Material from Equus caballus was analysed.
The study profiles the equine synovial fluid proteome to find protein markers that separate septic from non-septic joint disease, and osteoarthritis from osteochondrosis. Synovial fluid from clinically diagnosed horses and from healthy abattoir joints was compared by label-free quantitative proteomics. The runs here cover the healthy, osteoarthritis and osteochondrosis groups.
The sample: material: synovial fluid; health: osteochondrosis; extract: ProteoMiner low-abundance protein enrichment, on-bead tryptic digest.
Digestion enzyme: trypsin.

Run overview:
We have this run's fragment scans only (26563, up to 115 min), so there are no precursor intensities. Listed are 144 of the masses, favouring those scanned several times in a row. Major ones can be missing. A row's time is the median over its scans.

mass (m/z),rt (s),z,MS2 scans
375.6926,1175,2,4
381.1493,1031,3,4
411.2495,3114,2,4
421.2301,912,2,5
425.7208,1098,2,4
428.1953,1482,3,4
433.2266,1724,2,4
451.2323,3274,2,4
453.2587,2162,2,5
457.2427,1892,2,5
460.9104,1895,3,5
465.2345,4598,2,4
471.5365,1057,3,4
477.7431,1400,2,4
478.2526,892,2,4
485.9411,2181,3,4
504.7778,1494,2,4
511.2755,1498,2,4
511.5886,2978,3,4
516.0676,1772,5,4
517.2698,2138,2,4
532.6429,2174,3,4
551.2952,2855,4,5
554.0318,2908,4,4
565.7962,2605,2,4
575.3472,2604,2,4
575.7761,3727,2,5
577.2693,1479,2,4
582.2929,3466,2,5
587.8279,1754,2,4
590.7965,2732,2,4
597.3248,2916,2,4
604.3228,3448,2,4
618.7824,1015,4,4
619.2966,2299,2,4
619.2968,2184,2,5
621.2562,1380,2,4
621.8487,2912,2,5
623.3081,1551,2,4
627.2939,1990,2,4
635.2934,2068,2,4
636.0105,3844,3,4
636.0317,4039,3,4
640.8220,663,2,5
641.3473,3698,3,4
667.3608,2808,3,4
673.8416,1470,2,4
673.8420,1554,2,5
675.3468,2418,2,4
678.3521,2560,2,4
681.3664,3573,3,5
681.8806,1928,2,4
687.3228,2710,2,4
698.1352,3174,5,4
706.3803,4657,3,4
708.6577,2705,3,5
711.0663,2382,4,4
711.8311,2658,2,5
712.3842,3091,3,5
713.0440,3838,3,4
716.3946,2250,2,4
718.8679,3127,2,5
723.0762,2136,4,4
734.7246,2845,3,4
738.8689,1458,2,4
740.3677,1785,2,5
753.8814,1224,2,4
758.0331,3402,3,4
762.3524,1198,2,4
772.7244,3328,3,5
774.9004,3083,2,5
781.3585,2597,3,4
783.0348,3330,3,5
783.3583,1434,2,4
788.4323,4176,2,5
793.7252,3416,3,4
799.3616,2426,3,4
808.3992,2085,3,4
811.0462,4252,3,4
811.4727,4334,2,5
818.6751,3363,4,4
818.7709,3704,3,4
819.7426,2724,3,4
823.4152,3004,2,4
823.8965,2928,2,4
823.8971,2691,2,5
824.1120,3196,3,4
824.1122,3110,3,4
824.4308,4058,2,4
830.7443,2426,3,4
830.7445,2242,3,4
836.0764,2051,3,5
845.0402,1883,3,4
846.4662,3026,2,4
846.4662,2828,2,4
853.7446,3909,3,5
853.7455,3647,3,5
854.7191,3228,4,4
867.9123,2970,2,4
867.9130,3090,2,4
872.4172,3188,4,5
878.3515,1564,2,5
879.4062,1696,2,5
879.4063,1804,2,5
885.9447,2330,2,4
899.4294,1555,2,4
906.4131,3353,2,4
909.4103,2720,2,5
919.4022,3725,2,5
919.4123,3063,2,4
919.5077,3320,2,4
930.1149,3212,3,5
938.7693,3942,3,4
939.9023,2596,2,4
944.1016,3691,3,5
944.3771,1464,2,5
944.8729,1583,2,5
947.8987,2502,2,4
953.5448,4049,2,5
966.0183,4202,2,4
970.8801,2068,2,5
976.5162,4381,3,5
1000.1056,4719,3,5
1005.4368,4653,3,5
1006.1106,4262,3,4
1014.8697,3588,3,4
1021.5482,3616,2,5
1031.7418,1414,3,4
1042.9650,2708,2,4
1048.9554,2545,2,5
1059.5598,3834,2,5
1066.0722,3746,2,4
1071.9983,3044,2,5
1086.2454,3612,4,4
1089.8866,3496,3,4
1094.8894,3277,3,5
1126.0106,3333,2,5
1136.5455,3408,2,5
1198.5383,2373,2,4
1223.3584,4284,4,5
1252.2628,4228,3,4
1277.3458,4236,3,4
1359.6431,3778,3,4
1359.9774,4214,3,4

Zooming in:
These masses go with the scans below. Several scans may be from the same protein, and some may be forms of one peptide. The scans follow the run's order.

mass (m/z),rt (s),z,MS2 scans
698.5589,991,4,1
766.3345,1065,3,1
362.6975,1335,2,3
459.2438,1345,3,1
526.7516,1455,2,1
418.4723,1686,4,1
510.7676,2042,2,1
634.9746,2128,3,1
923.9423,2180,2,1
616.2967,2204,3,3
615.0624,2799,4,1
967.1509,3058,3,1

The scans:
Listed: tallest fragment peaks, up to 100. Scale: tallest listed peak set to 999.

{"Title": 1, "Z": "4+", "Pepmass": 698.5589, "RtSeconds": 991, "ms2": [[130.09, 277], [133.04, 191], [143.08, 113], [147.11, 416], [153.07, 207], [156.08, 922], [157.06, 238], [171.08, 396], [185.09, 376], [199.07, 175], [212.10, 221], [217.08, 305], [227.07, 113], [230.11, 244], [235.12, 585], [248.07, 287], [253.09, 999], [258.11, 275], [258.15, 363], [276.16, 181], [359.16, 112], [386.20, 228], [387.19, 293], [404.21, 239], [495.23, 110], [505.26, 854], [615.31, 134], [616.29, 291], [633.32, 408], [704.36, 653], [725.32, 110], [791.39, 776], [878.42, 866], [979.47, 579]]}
Leading candidate: HN(deam)GGKTEHLASC(cam)SEDSTTSSAQTQEK - 90%
From: Thiol proteinase inhibitor (KNG1, A0A5F5PUE2)
Fragment ions: y1-NH3 = 130.09, imm. C(cam) = 133.04, y1 = 147.11, internal SE-H2O = 199.07, internal QT-H2O = 212.10, internal SE = 217.08, internal QT = 230.11, internal SC(cam) = 248.07, b2 = 253.09, internal QE = 258.11, y2-H2O = 258.15, y2 = 276.16, internal TQE = 359.16, y3-H2O = 386.20, y3-NH3 = 387.19, y3 = 404.21, b5 = 495.23, y4 = 505.26, y5-H2O = 615.31, y5-NH3 = 616.29, y5 = 633.32, y6 = 704.36, b7 = 725.32, y7 = 791.39, y8 = 878.42, y9 = 979.47

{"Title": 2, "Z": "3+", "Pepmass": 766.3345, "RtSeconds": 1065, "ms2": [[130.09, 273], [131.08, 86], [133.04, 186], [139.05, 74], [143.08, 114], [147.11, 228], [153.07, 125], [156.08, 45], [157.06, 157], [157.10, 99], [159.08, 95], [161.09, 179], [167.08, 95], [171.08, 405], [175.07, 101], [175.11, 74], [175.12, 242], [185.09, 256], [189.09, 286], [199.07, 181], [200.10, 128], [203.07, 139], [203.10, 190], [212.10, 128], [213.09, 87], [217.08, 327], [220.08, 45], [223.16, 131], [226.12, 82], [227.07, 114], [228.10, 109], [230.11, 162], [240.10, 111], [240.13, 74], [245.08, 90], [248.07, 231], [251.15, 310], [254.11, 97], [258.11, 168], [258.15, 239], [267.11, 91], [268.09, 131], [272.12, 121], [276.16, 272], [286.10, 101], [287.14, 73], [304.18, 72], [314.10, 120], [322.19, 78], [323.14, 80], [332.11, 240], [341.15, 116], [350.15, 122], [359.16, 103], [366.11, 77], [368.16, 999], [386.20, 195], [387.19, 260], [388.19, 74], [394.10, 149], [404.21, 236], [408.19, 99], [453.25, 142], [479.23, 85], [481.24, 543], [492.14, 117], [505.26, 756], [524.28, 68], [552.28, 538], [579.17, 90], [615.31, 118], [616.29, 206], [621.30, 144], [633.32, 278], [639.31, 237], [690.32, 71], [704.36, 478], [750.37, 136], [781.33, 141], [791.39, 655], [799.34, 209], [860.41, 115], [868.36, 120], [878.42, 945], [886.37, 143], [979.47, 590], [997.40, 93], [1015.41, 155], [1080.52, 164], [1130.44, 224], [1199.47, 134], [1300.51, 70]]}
Relative to scan 1, the neutral mass is about 494.22 Da lighter. Shared peaks include scan 1's y2, y3, y4, y5, y6, y7, y8 and y9.
Leading candidate: TEHLASC(cam)SEDSTTSSAQTQEK - 99%
From: Thiol proteinase inhibitor (KNG1, A0A5F5PUE2)
Fragment ions: y1-NH3 = 130.09, internal AS-CO = 131.08, imm. C(cam) = 133.04, y1 = 147.11, internal SS-H2O = 157.06, internal AS = 159.08, internal ST-CO = 161.09, internal ST-H2O = 171.08, internal SS = 175.07, internal ST = 189.09, internal SE-H2O = 199.07, internal AQ = 200.10, internal DS = 203.07, a2 = 203.10, internal QT-H2O = 212.10, b2-H2O = 213.09, internal SE = 217.08, internal SC(cam)-CO = 220.08, internal HL-CO = 223.16, internal ED-H2O = 227.07, internal QT = 230.11, internal QE-H2O = 240.10, internal ED = 245.08, internal SC(cam) = 248.07, internal HL = 251.15, internal QE = 258.11, y2-H2O = 258.15, internal EH = 267.11, y2 = 276.16, internal SAQ = 287.14, internal SED-H2O = 314.10, internal HLA = 322.19, internal SED = 332.11, internal TQE-H2O = 341.15, b3-H2O = 350.15, internal TQE = 359.16, b3 = 368.16, y3-H2O = 386.20, y3-NH3 = 387.19, internal SAQT = 388.19, y3 = 404.21, a4 = 453.25, b4 = 481.24, internal C(cam)SED = 492.14, y4 = 505.26, a5 = 524.28, b5 = 552.28, y5-H2O = 615.31, y5-NH3 = 616.29, b6-H2O = 621.30, y5 = 633.32, b6 = 639.31, y6 = 704.36, b7-H2O = 781.33, y7 = 791.39, b7 = 799.34, y8-H2O = 860.41, b8-H2O = 868.36, y8 = 878.42, b8 = 886.37, y9 = 979.47, b9-H2O = 997.40, b9 = 1015.41, y10 = 1080.52, b10 = 1130.44, b11-H2O = 1199.47, b12-H2O = 1300.51

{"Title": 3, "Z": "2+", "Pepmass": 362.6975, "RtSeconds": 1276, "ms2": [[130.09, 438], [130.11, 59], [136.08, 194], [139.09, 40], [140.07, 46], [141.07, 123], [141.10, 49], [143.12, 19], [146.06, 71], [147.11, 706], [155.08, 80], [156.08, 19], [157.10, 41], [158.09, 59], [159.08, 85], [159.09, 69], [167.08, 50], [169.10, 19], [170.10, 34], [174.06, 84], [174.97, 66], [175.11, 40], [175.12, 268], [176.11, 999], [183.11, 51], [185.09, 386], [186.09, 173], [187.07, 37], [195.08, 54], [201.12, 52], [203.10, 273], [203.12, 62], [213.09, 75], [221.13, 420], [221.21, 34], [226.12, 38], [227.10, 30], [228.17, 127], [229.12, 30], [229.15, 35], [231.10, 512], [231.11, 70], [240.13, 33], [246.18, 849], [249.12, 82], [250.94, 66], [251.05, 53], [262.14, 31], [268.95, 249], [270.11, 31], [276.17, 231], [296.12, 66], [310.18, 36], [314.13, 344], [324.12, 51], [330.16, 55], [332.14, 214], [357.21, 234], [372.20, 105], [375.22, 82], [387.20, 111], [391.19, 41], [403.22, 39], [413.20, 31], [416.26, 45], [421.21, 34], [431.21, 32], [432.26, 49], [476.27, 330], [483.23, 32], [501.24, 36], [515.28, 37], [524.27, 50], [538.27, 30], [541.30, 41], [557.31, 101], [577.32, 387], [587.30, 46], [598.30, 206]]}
Leading candidate: unidentified

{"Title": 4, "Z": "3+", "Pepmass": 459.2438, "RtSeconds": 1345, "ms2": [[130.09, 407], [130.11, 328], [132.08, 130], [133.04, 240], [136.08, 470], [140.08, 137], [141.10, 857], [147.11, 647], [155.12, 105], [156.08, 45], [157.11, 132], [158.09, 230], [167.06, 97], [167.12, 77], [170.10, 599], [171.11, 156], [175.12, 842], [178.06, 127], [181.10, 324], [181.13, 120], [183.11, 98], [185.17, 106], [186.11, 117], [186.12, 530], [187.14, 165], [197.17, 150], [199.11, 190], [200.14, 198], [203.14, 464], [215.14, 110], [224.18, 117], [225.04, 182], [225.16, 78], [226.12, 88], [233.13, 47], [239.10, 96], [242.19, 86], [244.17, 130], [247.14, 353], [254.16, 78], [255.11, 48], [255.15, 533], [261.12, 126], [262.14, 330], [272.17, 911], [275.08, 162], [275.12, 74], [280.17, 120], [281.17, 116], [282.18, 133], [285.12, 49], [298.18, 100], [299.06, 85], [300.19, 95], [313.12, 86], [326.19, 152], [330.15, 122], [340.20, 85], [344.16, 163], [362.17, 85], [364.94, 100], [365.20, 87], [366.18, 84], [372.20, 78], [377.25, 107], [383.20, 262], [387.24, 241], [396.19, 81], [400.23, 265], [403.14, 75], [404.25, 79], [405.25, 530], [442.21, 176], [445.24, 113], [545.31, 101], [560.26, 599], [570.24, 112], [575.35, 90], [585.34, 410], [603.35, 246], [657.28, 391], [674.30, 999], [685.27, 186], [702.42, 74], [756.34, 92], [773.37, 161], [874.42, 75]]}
Leading candidate: KIYPTVNC(cam)QPR - 99%
From: Thiol proteinase inhibitor (KNG1, A0A5F5PUE2)
Fragment ions: imm. C(cam) = 133.04, imm. Y = 136.08, y1-H2O = 157.11, y1-NH3 = 158.09, internal PT-CO = 171.11, y1 = 175.12, internal PT-H2O = 181.10, internal PT = 199.11, b2-H2O = 224.18, b2-NH3 = 225.16, internal QP = 226.12, internal YP-CO = 233.13, b2 = 242.19, y2-H2O = 254.16, y2-NH3 = 255.15, internal YP = 261.12, y2 = 272.17, internal NC(cam) = 275.08, internal PTV-H2O = 280.17, internal PTV = 298.18, internal YPT-H2O = 344.16, internal YPT = 362.17, a3 = 377.25, y3-NH3 = 383.20, b3-H2O = 387.24, y3 = 400.23, internal NC(cam)Q = 403.14, b3 = 405.25, y4 = 560.26, a5 = 575.35, b5-H2O = 585.34, b5 = 603.35, y5-NH3 = 657.28, y5 = 674.30, b6 = 702.42, y6-NH3 = 756.34, y6 = 773.37, y7 = 874.42

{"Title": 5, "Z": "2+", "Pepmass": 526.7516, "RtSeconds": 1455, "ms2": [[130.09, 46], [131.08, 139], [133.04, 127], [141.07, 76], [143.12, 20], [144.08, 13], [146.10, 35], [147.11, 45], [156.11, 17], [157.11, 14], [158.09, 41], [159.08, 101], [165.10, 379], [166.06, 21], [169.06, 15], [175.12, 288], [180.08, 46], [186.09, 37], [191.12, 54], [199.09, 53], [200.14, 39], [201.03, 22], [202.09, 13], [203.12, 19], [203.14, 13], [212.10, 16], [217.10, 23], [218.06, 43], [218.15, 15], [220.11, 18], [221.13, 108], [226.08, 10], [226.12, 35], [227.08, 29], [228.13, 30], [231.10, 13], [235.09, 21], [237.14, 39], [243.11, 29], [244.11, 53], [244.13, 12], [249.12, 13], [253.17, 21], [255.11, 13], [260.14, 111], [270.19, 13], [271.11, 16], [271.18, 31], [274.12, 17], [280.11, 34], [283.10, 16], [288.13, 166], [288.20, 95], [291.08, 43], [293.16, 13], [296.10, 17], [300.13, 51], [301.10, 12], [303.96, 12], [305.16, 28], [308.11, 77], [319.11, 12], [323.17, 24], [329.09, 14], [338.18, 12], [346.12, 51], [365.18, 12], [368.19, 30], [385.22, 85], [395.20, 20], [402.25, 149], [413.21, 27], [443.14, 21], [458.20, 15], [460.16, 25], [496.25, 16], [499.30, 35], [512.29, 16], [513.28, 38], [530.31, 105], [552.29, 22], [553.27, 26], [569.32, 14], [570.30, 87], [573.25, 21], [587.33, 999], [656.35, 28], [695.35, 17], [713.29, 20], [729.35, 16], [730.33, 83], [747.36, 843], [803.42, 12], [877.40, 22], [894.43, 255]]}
Leading candidate: GTFC(cam)GQNLR - 99%
From: Chitinase-3-like protein 1 (CHI3L1, A0A3Q2LG11)
Fragment ions: a2 = 131.08, imm. C(cam) = 133.04, b2-H2O = 141.07, y1-H2O = 157.11, y1-NH3 = 158.09, b2 = 159.08, y1 = 175.12, internal GQ = 186.09, internal NL-CO = 200.14, internal C(cam)G = 218.06, internal TF-CO = 221.13, internal NL = 228.13, internal TF = 249.12, y2-H2O = 270.19, y2-NH3 = 271.18, internal FC(cam)-CO = 280.11, b3-H2O = 288.13, y2 = 288.20, internal GQN = 300.13, internal FC(cam) = 308.11, internal C(cam)GQ = 346.12, y3-NH3 = 385.22, y3 = 402.25, internal GQNL = 413.21, internal C(cam)GQN = 460.16, y4-H2O = 512.29, y4-NH3 = 513.28, y4 = 530.31, y5-NH3 = 570.30, y5 = 587.33, y6-NH3 = 730.33, y6 = 747.36, y7-NH3 = 877.40, y7 = 894.43

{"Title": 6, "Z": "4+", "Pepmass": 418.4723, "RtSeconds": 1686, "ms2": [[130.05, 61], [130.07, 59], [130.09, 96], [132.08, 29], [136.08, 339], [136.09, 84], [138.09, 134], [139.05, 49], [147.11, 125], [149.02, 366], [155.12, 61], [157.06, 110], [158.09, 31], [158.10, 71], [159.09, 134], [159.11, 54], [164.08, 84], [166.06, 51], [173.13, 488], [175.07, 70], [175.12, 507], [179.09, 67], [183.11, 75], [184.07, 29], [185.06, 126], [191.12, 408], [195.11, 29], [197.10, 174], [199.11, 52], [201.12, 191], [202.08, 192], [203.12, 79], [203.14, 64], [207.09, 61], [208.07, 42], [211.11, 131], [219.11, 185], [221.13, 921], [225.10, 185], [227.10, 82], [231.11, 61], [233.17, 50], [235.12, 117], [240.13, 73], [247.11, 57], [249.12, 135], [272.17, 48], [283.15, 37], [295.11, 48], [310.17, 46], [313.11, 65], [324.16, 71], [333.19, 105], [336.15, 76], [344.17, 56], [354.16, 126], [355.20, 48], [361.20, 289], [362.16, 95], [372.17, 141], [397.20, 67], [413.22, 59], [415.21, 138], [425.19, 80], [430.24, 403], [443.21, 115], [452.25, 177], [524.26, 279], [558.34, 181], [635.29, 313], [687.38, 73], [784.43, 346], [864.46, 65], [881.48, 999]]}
Leading candidate: VTFAFSHPPEKPGTR - 99%
From: Adhesion G protein-coupled receptor E5 (ADGRE5, F6T9B3)
Fragment ions: y1-NH3 = 158.09, a2 = 173.13, y1 = 175.12, b2-H2O = 183.11, b2 = 201.12, internal PPE = 324.16, y3 = 333.19, internal FSH-H2O = 354.16, internal PEK = 355.20, internal FSH = 372.17, y4-NH3 = 413.22, y4 = 430.24, internal AFSH = 443.21, internal PPEK = 452.25, y5 = 558.34, y6 = 687.38, y7 = 784.43, y8-NH3 = 864.46, y8 = 881.48

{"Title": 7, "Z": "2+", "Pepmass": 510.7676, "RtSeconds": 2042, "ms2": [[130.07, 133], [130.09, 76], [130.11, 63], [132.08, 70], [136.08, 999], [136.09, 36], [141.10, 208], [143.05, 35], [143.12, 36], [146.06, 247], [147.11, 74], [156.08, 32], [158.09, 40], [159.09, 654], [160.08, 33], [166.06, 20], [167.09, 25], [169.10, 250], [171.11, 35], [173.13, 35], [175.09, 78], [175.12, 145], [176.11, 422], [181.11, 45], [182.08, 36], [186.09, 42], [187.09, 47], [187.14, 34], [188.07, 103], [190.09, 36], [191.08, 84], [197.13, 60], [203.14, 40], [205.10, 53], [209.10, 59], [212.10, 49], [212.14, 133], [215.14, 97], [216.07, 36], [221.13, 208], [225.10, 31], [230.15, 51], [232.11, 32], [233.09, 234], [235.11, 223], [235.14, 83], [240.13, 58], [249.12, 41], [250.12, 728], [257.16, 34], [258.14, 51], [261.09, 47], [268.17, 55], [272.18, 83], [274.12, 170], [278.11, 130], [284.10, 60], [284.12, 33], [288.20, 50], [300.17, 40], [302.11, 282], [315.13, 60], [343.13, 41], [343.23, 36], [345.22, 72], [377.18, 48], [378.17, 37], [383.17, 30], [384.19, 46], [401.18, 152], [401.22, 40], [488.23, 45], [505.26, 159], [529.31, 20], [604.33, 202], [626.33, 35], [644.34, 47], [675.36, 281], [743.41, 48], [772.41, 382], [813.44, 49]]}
Leading candidate: FTPAVC(cam)GLR - 99%
From: Latent-transforming growth factor beta-binding protein 4 (LTBP4, A0A3Q2HSB7)
Fragment ions: y1-NH3 = 158.09, y1 = 175.12, a2 = 221.13, b2 = 249.12, y2 = 288.20, y3 = 345.22, y4-NH3 = 488.23, y4 = 505.26, y5 = 604.33, y6 = 675.36, y7 = 772.41

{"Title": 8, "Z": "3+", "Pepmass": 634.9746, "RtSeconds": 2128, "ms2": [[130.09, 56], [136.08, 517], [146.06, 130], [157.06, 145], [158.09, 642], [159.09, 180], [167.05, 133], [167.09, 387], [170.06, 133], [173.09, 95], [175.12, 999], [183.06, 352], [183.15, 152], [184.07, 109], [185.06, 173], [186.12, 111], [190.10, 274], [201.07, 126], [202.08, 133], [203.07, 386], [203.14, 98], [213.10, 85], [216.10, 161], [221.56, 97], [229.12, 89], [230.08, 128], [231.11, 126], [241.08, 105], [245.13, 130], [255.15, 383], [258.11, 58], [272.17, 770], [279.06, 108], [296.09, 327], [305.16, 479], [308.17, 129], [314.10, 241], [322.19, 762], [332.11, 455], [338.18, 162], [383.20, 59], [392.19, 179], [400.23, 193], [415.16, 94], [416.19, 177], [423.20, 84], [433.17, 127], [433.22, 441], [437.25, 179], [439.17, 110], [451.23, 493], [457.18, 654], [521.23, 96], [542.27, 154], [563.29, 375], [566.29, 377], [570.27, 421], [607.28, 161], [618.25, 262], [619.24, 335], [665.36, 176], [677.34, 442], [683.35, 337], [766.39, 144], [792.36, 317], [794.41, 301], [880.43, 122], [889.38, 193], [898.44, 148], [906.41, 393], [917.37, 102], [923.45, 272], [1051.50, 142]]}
Leading candidate: (cam)-FDHLITNVNDNYQPR - 60%; else FDH(cam)LITNVNDNYQPR - 10%
Too few site-determining ions to place the modification firmly.
From: Adiponectin A (C1QB, F7BUV8), if the peptide is right
Fragment ions for the first candidate: imm. Y = 136.08, y1-NH3 = 158.09, y1 = 175.12, y2-NH3 = 255.15, y2 = 272.17, y3-NH3 = 383.20, y3 = 400.23, b3-H2O = 439.17, b3 = 457.18, a4 = 542.27, y4 = 563.29, b4 = 570.27, y5 = 677.34, b5 = 683.35, b6-H2O = 766.39, y6 = 792.36, b7-H2O = 880.43, y7-NH3 = 889.38, b7 = 898.44, y7 = 906.41

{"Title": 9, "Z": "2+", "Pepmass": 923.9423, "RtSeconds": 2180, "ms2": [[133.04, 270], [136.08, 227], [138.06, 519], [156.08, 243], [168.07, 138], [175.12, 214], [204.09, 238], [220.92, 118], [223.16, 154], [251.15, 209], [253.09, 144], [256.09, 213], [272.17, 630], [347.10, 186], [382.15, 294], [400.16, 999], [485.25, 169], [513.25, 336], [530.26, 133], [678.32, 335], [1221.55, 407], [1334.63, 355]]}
Leading candidate: FDHLITNVNDNYQ(deam)PR - 50%; else FDHLITNVNDN(deam)YQPR - 35%
Too few site-determining ions to place the modification firmly.
From: Adiponectin A (C1QB, F7BUV8)
Fragment ions for the first candidate: imm. Y = 136.08, y1 = 175.12, internal HL-CO = 223.16, internal HL = 251.15, internal DH = 253.09, y2 = 272.17, b3-H2O = 382.15, b3 = 400.16, a4 = 485.25, b4 = 513.25, y5 = 678.32, y10 = 1221.55, y11 = 1334.63

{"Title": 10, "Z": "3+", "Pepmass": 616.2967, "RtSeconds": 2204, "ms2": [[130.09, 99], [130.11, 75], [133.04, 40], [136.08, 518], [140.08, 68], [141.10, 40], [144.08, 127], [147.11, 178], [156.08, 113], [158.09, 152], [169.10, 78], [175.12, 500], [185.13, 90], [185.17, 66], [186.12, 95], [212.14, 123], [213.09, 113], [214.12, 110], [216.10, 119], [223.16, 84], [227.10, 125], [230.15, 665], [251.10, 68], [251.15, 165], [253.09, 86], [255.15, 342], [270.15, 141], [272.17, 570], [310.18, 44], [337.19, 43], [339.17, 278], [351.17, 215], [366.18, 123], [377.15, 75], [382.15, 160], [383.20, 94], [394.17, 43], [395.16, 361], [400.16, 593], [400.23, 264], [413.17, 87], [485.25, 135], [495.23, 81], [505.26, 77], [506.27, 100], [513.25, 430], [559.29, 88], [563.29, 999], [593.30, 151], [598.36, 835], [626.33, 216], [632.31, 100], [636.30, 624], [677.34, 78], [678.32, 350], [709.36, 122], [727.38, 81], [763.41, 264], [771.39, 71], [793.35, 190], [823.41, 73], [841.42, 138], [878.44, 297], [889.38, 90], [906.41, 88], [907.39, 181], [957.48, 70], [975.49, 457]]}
Leading candidate: FDHLITNVNDN(deam)YQPR - 99%
From: Adiponectin A (C1QB, F7BUV8)
Fragment ions: imm. Y = 136.08, y1-NH3 = 158.09, y1 = 175.12, internal NV-CO = 186.12, internal NV = 214.12, internal TN = 216.10, internal HL-CO = 223.16, internal HL = 251.15, internal DH = 253.09, y2-NH3 = 255.15, y2 = 272.17, internal DHL = 366.18, b3-H2O = 382.15, y3-NH3 = 383.20, b3 = 400.16, y3 = 400.23, a4 = 485.25, b4-H2O = 495.23, b4 = 513.25, y4 = 563.29, b5 = 626.33, y5 = 678.32, b6-H2O = 709.36, b6 = 727.38, y6 = 793.35, b7-H2O = 823.41, b7 = 841.42, y7-H2O = 889.38, y7 = 907.39

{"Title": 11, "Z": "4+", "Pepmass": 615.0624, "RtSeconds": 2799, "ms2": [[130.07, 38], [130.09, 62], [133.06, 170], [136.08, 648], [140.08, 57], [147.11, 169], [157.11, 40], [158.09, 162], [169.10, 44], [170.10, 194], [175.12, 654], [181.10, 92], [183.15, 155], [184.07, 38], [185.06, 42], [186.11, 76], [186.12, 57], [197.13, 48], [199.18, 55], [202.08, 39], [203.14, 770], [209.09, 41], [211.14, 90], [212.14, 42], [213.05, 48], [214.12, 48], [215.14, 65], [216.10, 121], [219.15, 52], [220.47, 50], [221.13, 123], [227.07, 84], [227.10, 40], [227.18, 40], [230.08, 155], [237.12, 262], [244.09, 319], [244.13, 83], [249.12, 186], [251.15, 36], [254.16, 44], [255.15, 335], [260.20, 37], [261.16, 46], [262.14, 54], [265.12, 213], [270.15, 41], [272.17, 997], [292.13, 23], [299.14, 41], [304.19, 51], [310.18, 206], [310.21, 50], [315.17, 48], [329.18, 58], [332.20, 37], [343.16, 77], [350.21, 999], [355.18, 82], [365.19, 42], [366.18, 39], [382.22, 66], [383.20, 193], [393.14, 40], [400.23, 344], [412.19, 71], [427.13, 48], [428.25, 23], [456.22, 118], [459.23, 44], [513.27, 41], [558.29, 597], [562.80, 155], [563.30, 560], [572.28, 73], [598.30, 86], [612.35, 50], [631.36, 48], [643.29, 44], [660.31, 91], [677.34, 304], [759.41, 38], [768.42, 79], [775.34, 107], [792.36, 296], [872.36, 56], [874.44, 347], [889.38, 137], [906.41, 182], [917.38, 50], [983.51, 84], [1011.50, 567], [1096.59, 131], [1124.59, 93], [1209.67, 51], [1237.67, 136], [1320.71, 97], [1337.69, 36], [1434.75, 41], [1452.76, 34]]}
Relative to scan 10, this peptide measures about 610.35 Da heavier. The peaks in common include that scan's y1, y2, y3 and y4.
Leading candidate: DQVIRFDHLITNVNDNYQPR - 99%
From: Adiponectin A (C1QB, F7BUV8)
Fragment ions: imm. Y = 136.08, y1-H2O = 157.11, y1-NH3 = 158.09, y1 = 175.12, internal NV-CO = 186.12, internal IT-H2O = 197.13, internal LI-CO = 199.18, internal ND-CO = 202.08, internal NV = 214.12, internal IT = 215.14, a2 = 216.10, b2-NH3 = 227.07, internal LI = 227.18, internal ND = 230.08, b2 = 244.09, internal HL = 251.15, y2-H2O = 254.16, y2-NH3 = 255.15, y2 = 272.17, internal YQ = 292.13, a3 = 315.17, internal ITN = 329.18, b3 = 343.16, internal DHL = 366.18, y3-H2O = 382.22, y3-NH3 = 383.20, internal DNY = 393.14, y3 = 400.23, internal ITNV = 428.25, b9++ = 562.80, y4 = 563.30, b5 = 612.35, y5-NH3 = 660.31, y5 = 677.34, b6 = 759.41, y6-NH3 = 775.34, y6 = 792.36, b7 = 874.44, y7-NH3 = 889.38, y7 = 906.41, a8 = 983.51, b8 = 1011.50, a9 = 1096.59, b9 = 1124.59, a10 = 1209.67, b10 = 1237.67, b11-H2O = 1320.71, b12-H2O = 1434.75, b12 = 1452.76

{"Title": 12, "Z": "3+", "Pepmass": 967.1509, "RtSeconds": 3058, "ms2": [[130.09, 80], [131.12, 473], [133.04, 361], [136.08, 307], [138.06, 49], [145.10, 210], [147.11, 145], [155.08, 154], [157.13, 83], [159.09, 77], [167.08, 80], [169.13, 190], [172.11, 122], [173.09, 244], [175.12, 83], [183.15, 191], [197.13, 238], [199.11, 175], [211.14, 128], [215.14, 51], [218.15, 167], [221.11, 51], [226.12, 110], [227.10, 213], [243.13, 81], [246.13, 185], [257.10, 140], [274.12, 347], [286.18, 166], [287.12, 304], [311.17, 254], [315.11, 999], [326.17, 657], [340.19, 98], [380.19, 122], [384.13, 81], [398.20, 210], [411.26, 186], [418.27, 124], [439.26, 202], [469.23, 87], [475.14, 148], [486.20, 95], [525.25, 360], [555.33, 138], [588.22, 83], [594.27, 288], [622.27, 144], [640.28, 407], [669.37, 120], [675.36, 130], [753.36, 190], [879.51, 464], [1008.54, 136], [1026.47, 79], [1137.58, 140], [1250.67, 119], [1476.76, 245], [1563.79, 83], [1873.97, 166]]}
Leading candidate: IC(cam)PGC(cam)PIDIPVNSPELEEPLNHSIAK - 99%
From: Thiol proteinase inhibitor (KNG1, A0A5F5PUE2)
Fragment ions: y1-NH3 = 130.09, imm. C(cam) = 133.04, y1 = 147.11, y2 = 218.15, a2 = 246.13, b2 = 274.12, internal PVN = 311.17, internal C(cam)PG = 315.11, internal PID = 326.17, internal PEL = 340.19, internal PVNS = 398.20, y4 = 418.27, internal PIDI = 439.26, internal PELE = 469.23, internal C(cam)PGC(cam) = 475.14, internal C(cam)PID = 486.20, internal PGC(cam)PI = 525.25, y5 = 555.33, b5 = 588.22, internal PGC(cam)PID = 640.28, y6 = 669.37, y8 = 879.51, y9 = 1008.54, b9 = 1026.47, y10 = 1137.58, y11 = 1250.67, y13 = 1476.76, y14 = 1563.79, y17 = 1873.97

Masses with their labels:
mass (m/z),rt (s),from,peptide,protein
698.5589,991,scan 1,HN(deam)GGKTEHLASC(cam)SEDSTTSSAQTQEK,KNG1
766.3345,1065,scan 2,TEHLASC(cam)SEDSTTSSAQTQEK,KNG1
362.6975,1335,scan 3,unlabelled,-
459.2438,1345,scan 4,KIYPTVNC(cam)QPR,KNG1
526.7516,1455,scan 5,GTFC(cam)GQNLR,CHI3L1
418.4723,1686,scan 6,VTFAFSHPPEKPGTR,ADGRE5
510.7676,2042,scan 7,FTPAVC(cam)GLR,LTBP4
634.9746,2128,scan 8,(cam)-FDHLITNVNDNYQPR (uncertain),"C1QB, if the peptide is right"
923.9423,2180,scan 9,FDHLITNVNDNYQ(deam)PR (site uncertain),C1QB
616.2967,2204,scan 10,FDHLITNVNDN(deam)YQPR,C1QB
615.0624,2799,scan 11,DQVIRFDHLITNVNDNYQPR,C1QB
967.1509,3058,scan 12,IC(cam)PGC(cam)PIDIPVNSPELEEPLNHSIAK,KNG1

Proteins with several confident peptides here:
- Scans 1, 2, 4 and 12: 4 peptides of Thiol proteinase inhibitor (KNG1, A0A5F5PUE2). These scans cover residues 265-290, 365-375 and 528-553 of its 653 residues.
- Scans 9, 10 and 11: 2 peptides of Adiponectin A (C1QB, F7BUV8). These scans cover residues 136-155 of its 252 residues. Scan 8 may belong here too.